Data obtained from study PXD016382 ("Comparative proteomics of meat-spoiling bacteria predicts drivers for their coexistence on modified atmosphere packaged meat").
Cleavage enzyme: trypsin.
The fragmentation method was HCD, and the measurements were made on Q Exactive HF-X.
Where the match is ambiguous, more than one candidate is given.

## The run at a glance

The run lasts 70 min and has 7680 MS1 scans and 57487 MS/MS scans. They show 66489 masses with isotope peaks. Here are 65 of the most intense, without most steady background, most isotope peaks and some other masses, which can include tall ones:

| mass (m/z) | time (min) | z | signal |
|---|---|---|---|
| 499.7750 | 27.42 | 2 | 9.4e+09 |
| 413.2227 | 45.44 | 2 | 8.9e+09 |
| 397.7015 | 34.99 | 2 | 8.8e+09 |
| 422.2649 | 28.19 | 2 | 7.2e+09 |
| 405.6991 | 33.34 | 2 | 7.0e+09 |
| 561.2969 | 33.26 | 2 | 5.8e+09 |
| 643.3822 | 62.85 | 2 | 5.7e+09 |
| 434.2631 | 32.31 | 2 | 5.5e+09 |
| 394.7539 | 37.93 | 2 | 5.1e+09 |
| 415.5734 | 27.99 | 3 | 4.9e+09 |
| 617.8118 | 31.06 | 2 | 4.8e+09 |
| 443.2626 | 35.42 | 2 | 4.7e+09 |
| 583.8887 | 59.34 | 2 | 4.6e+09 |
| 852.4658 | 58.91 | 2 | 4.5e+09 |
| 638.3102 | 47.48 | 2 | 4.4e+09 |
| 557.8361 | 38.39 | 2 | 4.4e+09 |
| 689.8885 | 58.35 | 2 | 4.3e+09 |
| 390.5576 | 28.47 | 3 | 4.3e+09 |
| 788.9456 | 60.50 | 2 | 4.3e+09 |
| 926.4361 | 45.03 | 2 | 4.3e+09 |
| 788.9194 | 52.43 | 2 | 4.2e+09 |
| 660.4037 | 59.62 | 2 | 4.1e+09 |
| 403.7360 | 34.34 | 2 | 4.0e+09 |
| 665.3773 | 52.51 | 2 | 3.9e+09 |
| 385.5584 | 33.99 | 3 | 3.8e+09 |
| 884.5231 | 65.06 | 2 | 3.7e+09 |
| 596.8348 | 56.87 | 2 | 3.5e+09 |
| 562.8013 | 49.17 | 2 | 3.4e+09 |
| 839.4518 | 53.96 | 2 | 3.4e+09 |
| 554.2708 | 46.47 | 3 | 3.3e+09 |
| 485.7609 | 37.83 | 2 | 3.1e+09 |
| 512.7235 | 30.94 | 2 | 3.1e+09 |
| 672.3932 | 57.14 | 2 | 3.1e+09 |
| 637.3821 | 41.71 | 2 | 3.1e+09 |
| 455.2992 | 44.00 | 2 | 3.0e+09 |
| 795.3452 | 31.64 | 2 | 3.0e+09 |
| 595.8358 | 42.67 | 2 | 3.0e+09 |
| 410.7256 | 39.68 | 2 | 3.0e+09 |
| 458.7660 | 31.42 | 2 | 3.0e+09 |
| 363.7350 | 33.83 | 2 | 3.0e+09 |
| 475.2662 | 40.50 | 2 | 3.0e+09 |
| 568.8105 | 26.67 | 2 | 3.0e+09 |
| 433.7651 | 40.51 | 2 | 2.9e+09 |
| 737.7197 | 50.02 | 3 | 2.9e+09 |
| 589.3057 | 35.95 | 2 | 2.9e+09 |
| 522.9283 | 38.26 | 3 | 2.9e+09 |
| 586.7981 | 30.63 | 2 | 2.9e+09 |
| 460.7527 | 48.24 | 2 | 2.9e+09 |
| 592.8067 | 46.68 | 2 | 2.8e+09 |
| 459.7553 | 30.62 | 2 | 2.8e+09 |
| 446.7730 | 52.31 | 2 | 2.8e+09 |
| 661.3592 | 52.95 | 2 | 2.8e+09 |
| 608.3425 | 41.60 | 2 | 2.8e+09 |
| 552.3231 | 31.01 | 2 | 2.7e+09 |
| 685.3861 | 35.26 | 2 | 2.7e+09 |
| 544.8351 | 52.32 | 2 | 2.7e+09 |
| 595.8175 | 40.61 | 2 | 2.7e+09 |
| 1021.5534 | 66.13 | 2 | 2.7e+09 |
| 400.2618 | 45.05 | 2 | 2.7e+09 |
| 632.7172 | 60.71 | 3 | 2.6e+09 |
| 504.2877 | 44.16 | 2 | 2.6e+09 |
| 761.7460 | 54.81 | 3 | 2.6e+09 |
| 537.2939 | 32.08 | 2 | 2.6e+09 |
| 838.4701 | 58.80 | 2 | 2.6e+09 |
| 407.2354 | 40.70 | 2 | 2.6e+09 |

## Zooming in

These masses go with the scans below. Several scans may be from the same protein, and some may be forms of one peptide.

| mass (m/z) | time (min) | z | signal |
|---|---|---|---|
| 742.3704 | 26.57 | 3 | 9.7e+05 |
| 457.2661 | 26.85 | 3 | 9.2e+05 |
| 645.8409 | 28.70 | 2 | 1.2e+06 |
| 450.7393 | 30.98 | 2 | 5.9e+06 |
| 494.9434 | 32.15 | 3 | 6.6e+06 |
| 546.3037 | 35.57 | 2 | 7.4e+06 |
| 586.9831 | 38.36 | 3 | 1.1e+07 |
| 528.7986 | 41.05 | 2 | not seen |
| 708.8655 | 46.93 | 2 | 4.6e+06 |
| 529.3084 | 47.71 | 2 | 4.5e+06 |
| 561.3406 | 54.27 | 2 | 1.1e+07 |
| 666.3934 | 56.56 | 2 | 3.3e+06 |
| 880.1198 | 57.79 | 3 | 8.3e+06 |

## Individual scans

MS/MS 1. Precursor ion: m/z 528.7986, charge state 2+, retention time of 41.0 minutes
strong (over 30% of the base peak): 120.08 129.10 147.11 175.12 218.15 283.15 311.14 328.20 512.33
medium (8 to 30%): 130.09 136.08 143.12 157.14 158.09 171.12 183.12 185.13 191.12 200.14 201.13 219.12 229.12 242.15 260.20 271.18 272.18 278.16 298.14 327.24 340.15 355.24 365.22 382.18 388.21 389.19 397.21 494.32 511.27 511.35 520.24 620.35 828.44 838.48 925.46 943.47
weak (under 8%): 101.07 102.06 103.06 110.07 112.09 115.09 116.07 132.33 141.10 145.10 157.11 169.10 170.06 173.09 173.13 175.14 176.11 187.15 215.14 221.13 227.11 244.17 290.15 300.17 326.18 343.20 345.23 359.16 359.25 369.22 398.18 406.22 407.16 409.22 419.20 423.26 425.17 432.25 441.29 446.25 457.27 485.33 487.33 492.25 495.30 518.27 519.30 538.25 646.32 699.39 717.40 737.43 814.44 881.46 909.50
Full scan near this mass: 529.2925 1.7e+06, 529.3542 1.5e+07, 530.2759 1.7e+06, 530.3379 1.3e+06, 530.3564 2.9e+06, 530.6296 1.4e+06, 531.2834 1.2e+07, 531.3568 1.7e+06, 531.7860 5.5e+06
Fragment assignments:
y1 +K 147.11
y2 +L 260.20
y3 +Y 423.26
y6 +SQV 737.43
y6++ 369.22
y7 +T 838.48
b2 +FA 219.12
y1-H2O 129.10
y1-NH3 130.09
y8-H2O++ 446.25
b4-H2O 389.19
a2 191.12
imm(Q) 101.07
imm(F) 120.08
imm(Y) 136.08
What it could be:
1. FATSQVYLK (prob. 99%)
From: Putative DNA primase (BTBSAS_10129, A0A2X0RVK6)

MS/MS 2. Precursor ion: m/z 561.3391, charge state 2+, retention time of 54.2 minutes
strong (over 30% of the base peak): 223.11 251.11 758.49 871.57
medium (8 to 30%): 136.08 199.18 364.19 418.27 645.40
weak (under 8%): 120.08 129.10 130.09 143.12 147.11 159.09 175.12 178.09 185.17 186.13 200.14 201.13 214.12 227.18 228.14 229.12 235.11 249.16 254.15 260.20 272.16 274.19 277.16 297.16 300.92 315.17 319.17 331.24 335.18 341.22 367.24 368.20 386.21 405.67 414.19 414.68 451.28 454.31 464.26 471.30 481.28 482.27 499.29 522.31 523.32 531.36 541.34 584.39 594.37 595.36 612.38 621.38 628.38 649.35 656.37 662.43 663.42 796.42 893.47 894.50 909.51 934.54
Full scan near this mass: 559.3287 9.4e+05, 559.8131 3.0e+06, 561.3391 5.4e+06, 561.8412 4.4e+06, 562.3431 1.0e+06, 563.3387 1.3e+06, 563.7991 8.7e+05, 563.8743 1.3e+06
Fragment assignments:
y1 +K 147.11
y2 +I 260.20
y3 +A 331.24
y4 +S 418.27
y5 +L 531.36
y6 +N 645.40
y7 +I 758.49
y8 +I 871.57
b2 +SY 251.11
b3 +I 364.19
y1-H2O 129.10
y1-NH3 130.09
y6-NH3 628.38
a2 223.11
int II-CO 199.18
int IN-CO 200.14
int LS 201.13
int II 227.18
int IN 228.14
int YI-CO 249.16
int LSA-H2O 254.15
int LSA 272.16
int YI 277.16
int NLS-H2O 297.16
int NLS 315.17
int IIN 341.22
int NLSA 386.21
int IINL 454.31
imm(Y) 136.08
What it could be:
1. SYIINLSAIK (prob. 99%)
From: DNA-binding response regulator (CNY62_09160, A0A1D2KXN5)

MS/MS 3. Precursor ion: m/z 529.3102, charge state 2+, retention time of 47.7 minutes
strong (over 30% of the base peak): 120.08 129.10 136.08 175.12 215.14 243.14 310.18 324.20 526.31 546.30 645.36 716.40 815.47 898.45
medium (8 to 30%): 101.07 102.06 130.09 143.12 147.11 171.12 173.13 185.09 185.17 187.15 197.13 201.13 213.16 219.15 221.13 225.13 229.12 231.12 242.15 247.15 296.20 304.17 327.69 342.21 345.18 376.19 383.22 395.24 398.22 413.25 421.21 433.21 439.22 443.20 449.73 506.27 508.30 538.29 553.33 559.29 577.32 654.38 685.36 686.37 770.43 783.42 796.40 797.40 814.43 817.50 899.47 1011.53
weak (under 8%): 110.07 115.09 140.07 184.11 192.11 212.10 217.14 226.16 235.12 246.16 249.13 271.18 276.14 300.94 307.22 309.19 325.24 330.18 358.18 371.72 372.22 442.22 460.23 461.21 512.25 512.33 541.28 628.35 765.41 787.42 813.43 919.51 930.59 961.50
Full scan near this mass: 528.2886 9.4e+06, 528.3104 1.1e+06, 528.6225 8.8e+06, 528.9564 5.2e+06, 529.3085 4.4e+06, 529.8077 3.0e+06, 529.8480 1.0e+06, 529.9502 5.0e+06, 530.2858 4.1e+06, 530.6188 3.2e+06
Fragment assignments:
y1 +R 175.12
y2 +E 304.17
y3 +E 433.21
y4 +L 546.30
y5 +V 645.36
y6 +A 716.40
y7 +V 815.47
b2 +EL 243.14
b3 +V 342.21
b4 +A 413.25
b2-H2O 225.13
b3-H2O 324.20
b4-H2O 395.24
a1 102.06
a2 215.14
What it could be:
1. ELVAVLEER (prob. 90%)
From: Tetratricopeptide repeat protein (CNY62_07200, A0A1D2KDQ4)
Probably co-isolated: KPVGSGPFQFVEYK, charge 3, m/z 528.29; its peaks: y1 147.11, b2 226.16, y2 310.18, y3 439.22, b6 526.31, y4 538.29, y5 685.36, b8 770.43, y6 813.43

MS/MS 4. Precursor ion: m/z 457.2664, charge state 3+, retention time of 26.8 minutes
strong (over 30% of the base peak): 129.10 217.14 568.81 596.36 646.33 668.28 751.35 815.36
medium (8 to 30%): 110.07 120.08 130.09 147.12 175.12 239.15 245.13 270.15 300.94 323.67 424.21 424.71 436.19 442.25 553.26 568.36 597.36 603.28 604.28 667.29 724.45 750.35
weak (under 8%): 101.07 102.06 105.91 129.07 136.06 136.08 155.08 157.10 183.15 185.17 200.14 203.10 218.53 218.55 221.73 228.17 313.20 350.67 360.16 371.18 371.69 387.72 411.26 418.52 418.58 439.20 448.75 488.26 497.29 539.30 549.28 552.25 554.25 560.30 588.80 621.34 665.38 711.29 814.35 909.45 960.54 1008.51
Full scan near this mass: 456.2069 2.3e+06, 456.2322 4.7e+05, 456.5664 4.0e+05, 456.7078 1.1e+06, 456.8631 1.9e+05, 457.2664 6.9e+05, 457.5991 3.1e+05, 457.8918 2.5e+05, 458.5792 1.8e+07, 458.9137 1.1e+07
Fragment assignments:
y1 +K 147.12
y3 +C[+57.0215]E 436.19
y4 +I 549.28
y5 +P 646.33
y5++ 323.67
y6++ +K 387.72
b1 +[+57.0215]-V 157.10
b2 +R 313.20
b4 +PS 497.29
b5 +V 596.36
b6 +K 724.45
b7++ +P 411.26
y1-NH3 130.09
b9-NH3++ 539.30
a1 129.10
a5 568.36
int PIC[+57.0215] 371.18
imm(E) 102.06
What it could be:
1. [+57.0215]-VRPSVKPIC[+57.0215]EK (prob. 65%)
From: Large ribosomal subunit protein bL36 (rpmJ, A0A1D2KUT8), if the peptide is right

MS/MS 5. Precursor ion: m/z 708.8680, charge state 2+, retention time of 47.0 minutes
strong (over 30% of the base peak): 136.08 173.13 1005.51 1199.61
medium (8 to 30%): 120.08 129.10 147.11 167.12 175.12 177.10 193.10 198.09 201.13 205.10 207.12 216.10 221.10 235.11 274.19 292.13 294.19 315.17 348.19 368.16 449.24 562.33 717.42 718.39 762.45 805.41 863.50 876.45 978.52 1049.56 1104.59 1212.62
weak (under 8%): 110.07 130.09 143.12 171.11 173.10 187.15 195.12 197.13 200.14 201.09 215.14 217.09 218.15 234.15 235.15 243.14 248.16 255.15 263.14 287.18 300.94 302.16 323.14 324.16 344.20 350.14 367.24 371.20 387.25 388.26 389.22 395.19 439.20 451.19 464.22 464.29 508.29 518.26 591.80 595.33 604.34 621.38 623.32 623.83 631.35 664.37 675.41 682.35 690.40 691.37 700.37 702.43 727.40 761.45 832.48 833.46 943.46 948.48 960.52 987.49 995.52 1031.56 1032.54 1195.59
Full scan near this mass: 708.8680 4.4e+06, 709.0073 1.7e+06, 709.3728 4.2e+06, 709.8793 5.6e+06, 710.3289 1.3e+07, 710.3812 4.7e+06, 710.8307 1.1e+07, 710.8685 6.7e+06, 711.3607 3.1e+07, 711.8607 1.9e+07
Fragment assignments:
y1 +K 147.11
y2 +S 234.15
y3 +N 348.19
y4 +T 449.24
y5 +I 562.33
y6 +I 675.41
y7 +S 762.45
y8 +T 863.50
y9 +D 978.52
y10 +A 1049.56
y11 +Y 1212.62
b2 +GF 205.10
b3 +Y 368.16
b4 +A 439.20
y1-H2O 129.10
y1-NH3 130.09
y10-NH3 1032.54
y11-NH3 1195.59
a2 177.10
int YAD 350.14
int YADT 451.19
imm(F) 120.08
imm(Y) 136.08
What it could be:
1. GFYADTSIITNSK (prob. 99%)
From: Tetratricopeptide repeat protein (CNY62_07200, A0A1D2KDQ4)

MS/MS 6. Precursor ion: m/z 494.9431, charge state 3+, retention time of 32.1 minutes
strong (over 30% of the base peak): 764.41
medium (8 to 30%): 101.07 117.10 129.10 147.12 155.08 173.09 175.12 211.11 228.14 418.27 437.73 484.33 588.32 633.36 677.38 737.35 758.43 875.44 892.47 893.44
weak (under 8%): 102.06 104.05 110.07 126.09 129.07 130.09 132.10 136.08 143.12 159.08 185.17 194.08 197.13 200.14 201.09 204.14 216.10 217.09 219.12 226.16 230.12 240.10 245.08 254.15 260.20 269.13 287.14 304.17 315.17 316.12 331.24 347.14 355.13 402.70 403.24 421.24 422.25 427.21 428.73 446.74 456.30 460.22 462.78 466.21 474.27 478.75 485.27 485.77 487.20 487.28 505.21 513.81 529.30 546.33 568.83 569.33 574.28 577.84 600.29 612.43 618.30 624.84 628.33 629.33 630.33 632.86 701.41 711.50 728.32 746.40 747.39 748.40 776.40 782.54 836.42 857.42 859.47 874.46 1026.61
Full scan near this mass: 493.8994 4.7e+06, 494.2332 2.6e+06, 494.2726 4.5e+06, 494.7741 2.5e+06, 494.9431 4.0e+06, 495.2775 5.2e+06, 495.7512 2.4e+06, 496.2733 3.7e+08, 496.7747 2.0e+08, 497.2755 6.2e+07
Fragment assignments:
y1 +R 175.12
y4 +PLV 484.33
y5 +K 612.43
y6 +V 711.50
y7 +A 782.54
y8++ +E 456.30
y9 +D 1026.61
y9++ 513.81
y10++ +Q 577.84
b2 +AE 201.09
y10-H2O++ 568.83
y10-NH3++ 569.33
y11-H2O++ 632.86
y11-NH3++ 633.36
a2 173.09
imm(Q) 101.07
imm(E) 102.06
What it could be:
1. AEQQDEAVKPLVR (prob. 90%)
From: Tetratricopeptide repeat protein (CNY62_07200, A0A1D2KDQ4)

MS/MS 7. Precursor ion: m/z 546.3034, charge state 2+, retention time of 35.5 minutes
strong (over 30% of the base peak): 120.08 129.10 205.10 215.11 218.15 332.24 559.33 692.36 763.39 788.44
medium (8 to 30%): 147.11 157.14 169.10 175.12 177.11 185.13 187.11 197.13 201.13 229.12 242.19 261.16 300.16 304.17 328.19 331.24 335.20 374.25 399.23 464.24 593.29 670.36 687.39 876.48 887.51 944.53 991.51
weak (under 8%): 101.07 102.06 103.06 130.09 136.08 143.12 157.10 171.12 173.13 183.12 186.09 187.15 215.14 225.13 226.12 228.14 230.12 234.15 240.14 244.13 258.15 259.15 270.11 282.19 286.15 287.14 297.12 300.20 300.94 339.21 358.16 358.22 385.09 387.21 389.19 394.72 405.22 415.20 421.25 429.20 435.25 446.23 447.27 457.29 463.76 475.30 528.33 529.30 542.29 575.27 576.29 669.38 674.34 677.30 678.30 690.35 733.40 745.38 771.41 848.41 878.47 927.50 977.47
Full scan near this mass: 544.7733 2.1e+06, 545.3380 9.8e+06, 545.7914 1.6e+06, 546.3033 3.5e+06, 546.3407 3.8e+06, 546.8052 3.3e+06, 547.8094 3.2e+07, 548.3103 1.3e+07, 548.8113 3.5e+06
Fragment assignments:
y1 +K 147.11
y2 +N 261.16
y3 +L 374.25
y5 +GQ 559.33
y6 +Q 687.39
y7 +T 788.44
y7++ 394.72
y8 +V 887.51
y9 +G 944.53
b2 +FG 205.10
b3 +V 304.17
b4 +T 405.22
y1-H2O 129.10
y1-NH3 130.09
y2-NH3 244.13
y6-NH3 670.36
y7-NH3 771.41
y8-H2O++ 435.25
y9-NH3 927.50
y9-H2O++ 463.76
b4-H2O 387.21
a2 177.11
int GVT-H2O 240.14
int GVT 258.15
int TQGQ 415.20
imm(Q) 101.07
imm(F) 120.08
What it could be:
1. FGVTQGQLNK (prob. 99%)
From: Tetratricopeptide repeat protein (CNY62_07200, A0A1D2KDQ4)
Probably co-isolated: VDIAVEETSK, charge 2, m/z 545.79; its peaks: b2 215.11, y2 234.15, b3 328.19, y3 335.20, b4 399.23, y4 464.24, y5 593.29, y6 692.36, y7 763.39, y8 876.48, y9 991.51

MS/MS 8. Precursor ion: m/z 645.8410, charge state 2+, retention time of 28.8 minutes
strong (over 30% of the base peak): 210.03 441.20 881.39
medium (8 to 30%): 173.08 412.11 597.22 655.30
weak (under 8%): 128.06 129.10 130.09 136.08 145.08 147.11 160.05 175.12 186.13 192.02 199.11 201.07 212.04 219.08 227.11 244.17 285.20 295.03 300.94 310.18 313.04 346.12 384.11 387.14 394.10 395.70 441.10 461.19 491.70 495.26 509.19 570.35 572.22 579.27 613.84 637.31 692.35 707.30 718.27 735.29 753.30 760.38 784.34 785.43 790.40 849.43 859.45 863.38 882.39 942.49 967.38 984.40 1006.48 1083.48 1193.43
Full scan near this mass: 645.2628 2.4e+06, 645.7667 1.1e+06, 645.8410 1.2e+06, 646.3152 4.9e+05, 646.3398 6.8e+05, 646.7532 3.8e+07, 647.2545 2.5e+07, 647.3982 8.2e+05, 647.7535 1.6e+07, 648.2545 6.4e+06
Fragment assignments:
y1 +K 147.11
y2 +P 244.17
y6 760.38
y7 +V 859.45
y8 +M[+15.9949] 1006.48
b2 +GK 186.13
b3 +V 285.20
y1-H2O 129.10
y1-NH3 130.09
y8-CH4SO 942.49
precursor-CH4SO++ 613.84
What it could be:
1. GKVM[+15.9949]VIC[+57.0215]ENPK (prob. 90%)
From: Large ribosomal subunit protein bL36 (rpmJ, A0A1D2KUT8)

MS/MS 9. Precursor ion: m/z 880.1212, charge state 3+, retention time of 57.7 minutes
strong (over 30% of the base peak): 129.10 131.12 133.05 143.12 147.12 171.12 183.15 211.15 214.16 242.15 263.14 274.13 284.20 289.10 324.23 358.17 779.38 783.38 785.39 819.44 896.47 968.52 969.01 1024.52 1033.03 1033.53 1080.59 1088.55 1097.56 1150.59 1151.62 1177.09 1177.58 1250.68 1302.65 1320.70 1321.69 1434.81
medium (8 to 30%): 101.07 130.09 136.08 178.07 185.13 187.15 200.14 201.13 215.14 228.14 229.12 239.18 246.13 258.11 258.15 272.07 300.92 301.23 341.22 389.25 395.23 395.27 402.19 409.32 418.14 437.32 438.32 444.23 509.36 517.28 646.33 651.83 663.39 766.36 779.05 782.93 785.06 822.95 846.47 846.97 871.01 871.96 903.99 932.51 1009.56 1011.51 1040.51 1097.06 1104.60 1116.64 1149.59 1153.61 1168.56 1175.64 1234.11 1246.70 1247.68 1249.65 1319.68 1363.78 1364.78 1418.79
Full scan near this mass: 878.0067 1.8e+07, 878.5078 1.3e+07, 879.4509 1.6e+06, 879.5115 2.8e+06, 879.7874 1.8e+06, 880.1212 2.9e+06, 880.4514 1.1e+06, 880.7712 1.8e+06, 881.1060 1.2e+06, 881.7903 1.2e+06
Fragment assignments:
y1 +K 147.12
y4 +NQQ 517.28
y5 +E 646.33
y6 +H 783.38
y7 +L 896.47
y8 +L 1009.56
y9 +A 1080.59
y10 +A 1151.62
y12 +LV 1363.78
y15++ +QEA 846.47
y16++ +D 903.99
y17++ +E 968.52
y18++ +E 1033.03
y19++ +Q 1097.06
y20+++ +C[+57.0215] 785.06
b2 +GI 171.12
b3 +I 284.20
b4 +C[+57.0215] 444.23
y1-H2O 129.10
y1-NH3 130.09
y2-NH3 258.15
y6-NH3 766.36
y18-NH3++ 1024.52
y19-NH3++ 1088.55
y20-NH3++ 1168.56
a2 143.12
int VAA 242.15
int IC[+57.0215]Q 402.19
int C[+57.0215]QE 418.14
imm(Q) 101.07
imm(C(cam)) 133.05
y20+++ 13C 785.39
y15++ 13C 846.97
y18++ 13C 1033.53
y19++ 13C 1097.56
y12 13C 1364.78
What it could be:
1. GIIC[+57.0215]QEEDQEALVAALLHENQQK selected as M+2 (prob. 95%)
From: Tetratricopeptide repeat protein (CNY62_07200, A0A1D2KDQ4)

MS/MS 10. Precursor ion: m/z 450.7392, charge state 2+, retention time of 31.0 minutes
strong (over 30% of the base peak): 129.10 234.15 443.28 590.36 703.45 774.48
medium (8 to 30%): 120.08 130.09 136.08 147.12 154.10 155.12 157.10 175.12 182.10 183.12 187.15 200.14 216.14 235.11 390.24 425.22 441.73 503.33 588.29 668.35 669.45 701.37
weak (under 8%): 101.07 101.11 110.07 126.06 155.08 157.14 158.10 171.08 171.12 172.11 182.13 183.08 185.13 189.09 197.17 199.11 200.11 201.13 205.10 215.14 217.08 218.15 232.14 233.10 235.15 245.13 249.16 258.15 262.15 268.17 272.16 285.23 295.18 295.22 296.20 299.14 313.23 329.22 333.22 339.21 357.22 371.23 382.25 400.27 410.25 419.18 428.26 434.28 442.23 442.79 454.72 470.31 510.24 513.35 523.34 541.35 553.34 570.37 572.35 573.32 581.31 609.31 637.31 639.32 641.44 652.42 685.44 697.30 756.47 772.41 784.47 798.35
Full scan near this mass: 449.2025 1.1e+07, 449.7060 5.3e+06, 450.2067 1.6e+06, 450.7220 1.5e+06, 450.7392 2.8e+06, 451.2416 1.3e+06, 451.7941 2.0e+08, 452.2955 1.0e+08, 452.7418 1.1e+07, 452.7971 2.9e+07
Fragment assignments:
y1 +R 175.12
y2 +S 262.15
y3 +Y 425.22
y4 +Y 588.29
y5 +I 701.37
y6 +A 772.41
b2 +QA 200.11
b5 +IYY 639.32
y1-NH3 158.10
y2-NH3 245.13
b2-H2O 182.10
b2-NH3 183.08
b3-H2O 295.18
a1 101.07
a2 172.11
precursor-H2O++ 441.73
precursor-NH3++ 442.23
imm(Y) 136.08
What it could be:
1. QAIYYSR (prob. 99%)
From: Tetratricopeptide repeat protein (CNY62_07200, A0A1D2KDQ4)

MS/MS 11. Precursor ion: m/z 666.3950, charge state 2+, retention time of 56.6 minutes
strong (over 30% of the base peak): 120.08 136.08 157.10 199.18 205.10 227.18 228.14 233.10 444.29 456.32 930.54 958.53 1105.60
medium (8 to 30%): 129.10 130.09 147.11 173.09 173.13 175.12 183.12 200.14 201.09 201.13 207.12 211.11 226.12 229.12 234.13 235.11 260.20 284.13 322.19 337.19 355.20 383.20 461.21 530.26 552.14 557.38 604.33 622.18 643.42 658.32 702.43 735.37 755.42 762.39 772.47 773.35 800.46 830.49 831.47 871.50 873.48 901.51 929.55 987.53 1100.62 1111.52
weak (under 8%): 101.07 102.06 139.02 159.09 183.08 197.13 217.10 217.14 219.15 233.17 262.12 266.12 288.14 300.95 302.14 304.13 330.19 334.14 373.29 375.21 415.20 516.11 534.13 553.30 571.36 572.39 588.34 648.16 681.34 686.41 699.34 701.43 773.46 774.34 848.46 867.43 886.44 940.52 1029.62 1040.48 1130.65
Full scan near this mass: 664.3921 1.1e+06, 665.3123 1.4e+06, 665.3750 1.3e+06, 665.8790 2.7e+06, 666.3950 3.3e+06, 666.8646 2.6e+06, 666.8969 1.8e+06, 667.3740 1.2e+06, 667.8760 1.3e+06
Fragment assignments:
y1 +K 147.11
y2 +L 260.20
y4 +PS 444.29
y5 +L 557.38
y6 +E 686.41
y7 +N 800.46
y8 +A 871.50
y9 +S 958.53
y10 +F 1105.60
y10++ 553.30
b2 +LI 227.18
y1-H2O 129.10
y1-NH3 130.09
y9-H2O 940.52
a2 199.18
imm(E) 102.06
imm(F) 120.08
What it could be:
1. LIFSANELPSLK (prob. 99%)
From: Putative DNA primase (BTBSAS_10129, A0A2X0RVK6)
Probably co-isolated: LNFGEEAQAILK, charge 2, m/z 666.87; its peaks: b2 228.14, y3 373.29, b3 375.21, y5 572.39, y6 643.42, y7 772.47, y8 901.51

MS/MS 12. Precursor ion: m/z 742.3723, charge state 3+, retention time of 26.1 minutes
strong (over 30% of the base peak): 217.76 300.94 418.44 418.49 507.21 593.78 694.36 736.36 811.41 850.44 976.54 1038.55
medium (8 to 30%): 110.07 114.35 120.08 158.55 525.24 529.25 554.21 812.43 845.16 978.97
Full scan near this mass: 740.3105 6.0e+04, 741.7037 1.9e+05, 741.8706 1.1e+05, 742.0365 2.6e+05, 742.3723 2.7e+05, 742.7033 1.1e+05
Fragment assignments: no ion series assigned
What it could be: unknown

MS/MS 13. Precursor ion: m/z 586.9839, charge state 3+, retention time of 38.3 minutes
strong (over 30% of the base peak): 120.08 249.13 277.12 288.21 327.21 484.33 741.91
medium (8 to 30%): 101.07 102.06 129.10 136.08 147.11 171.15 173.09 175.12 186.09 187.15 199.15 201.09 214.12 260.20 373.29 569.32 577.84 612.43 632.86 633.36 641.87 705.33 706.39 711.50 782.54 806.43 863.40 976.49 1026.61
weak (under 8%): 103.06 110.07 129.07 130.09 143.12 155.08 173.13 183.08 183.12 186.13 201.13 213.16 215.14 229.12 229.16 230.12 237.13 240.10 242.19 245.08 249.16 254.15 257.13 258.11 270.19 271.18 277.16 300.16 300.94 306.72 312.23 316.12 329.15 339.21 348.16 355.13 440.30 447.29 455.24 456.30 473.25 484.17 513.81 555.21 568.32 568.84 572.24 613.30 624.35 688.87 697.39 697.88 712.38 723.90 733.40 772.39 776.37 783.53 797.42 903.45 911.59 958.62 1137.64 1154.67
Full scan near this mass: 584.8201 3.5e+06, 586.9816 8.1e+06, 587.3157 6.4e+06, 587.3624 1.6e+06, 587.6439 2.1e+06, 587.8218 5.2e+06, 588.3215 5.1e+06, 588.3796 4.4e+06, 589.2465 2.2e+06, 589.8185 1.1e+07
Compared with scan 6, this peptide measures about 276.12 Da heavier. Recurring here: scan 6's y4, y5, y6, y7, y8++, y9, y9++ and y10++.
Fragment assignments:
y1 +R 175.12
y4 +PLV 484.33
y5 +K 612.43
y5++ 306.72
y6 +V 711.50
y7 +A 782.54
y8 +E 911.59
y8++ 456.30
y9 +D 1026.61
y9++ 513.81
y10 +Q 1154.67
y10++ 577.84
y11++ +Q 641.87
y12++ +E 706.39
y13++ +A 741.91
y14++ +E 806.43
b2 +FE 277.12
b3 +A 348.16
y8-H2O++ 447.29
y10-NH3 1137.64
y10-H2O++ 568.84
y10-NH3++ 569.32
y11-H2O++ 632.86
y11-NH3++ 633.36
y12-H2O++ 697.39
y12-NH3++ 697.88
y13-NH3++ 733.40
y14-H2O++ 797.42
a2 249.13
int EA-CO 173.09
int EA-H2O 183.08
int EA 201.09
int LV 213.16
int EQ-CO 230.12
int EQ-H2O 240.10
int DE 245.08
int QQ 257.13
int EQ 258.11
int EAV 300.16
int DEA 316.12
int AEQ 329.15
imm(Q) 101.07
imm(E) 102.06
imm(F) 120.08
What it could be:
1. FEAEQQDEAVKPLVR (prob. 98%)
From: Tetratricopeptide repeat protein (CNY62_07200, A0A1D2KDQ4)
Probably co-isolated: VVISAPASGDMK, charge 2, m/z 587.82; its peaks: y1 147.11, b2 199.15, b3 312.23, y7 705.33, y8 776.37, y9 863.40, y10 976.49

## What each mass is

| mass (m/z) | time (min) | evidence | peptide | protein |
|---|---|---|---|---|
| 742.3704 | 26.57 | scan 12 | unassigned | - |
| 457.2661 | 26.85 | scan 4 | [+57.0215]-VRPSVKPIC[+57.0215]EK (uncertain) | rpmJ, if the peptide is right |
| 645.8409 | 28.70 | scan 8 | GKVM[+15.9949]VIC[+57.0215]ENPK | rpmJ |
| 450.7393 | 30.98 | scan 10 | QAIYYSR | Tetratricopeptide repeat protein (A0A1D2KDQ4) |
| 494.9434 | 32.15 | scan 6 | AEQQDEAVKPLVR | Tetratricopeptide repeat protein (A0A1D2KDQ4) |
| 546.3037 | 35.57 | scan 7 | FGVTQGQLNK | Tetratricopeptide repeat protein (A0A1D2KDQ4) |
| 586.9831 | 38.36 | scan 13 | FEAEQQDEAVKPLVR | Tetratricopeptide repeat protein (A0A1D2KDQ4) |
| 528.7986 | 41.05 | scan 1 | FATSQVYLK | Putative DNA primase (A0A2X0RVK6) |
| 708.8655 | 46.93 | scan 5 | GFYADTSIITNSK | Tetratricopeptide repeat protein (A0A1D2KDQ4) |
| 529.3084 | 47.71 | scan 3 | ELVAVLEER | Tetratricopeptide repeat protein (A0A1D2KDQ4) |
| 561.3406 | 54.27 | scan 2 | SYIINLSAIK | DNA-binding response regulator (A0A1D2KXN5) |
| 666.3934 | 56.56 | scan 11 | LIFSANELPSLK | Putative DNA primase (A0A2X0RVK6) |
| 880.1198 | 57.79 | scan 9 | GIIC[+57.0215]QEEDQEALVAALLHENQQK selected as M+2 | Tetratricopeptide repeat protein (A0A1D2KDQ4) |

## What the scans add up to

- Scans 1 and 11: 2 peptides of Putative DNA primase (BTBSAS_10129, A0A2X0RVK6). These scans cover residues 246-254 and 300-311 of its 466 residues.
- Scans 3, 5, 6, 7, 9, 10 and 13: 7 peptides of Tetratricopeptide repeat protein (CNY62_07200, A0A1D2KDQ4). These scans cover residues 101-107, 124-147, 392-404, 451-473 and 487-496 of its 505 residues.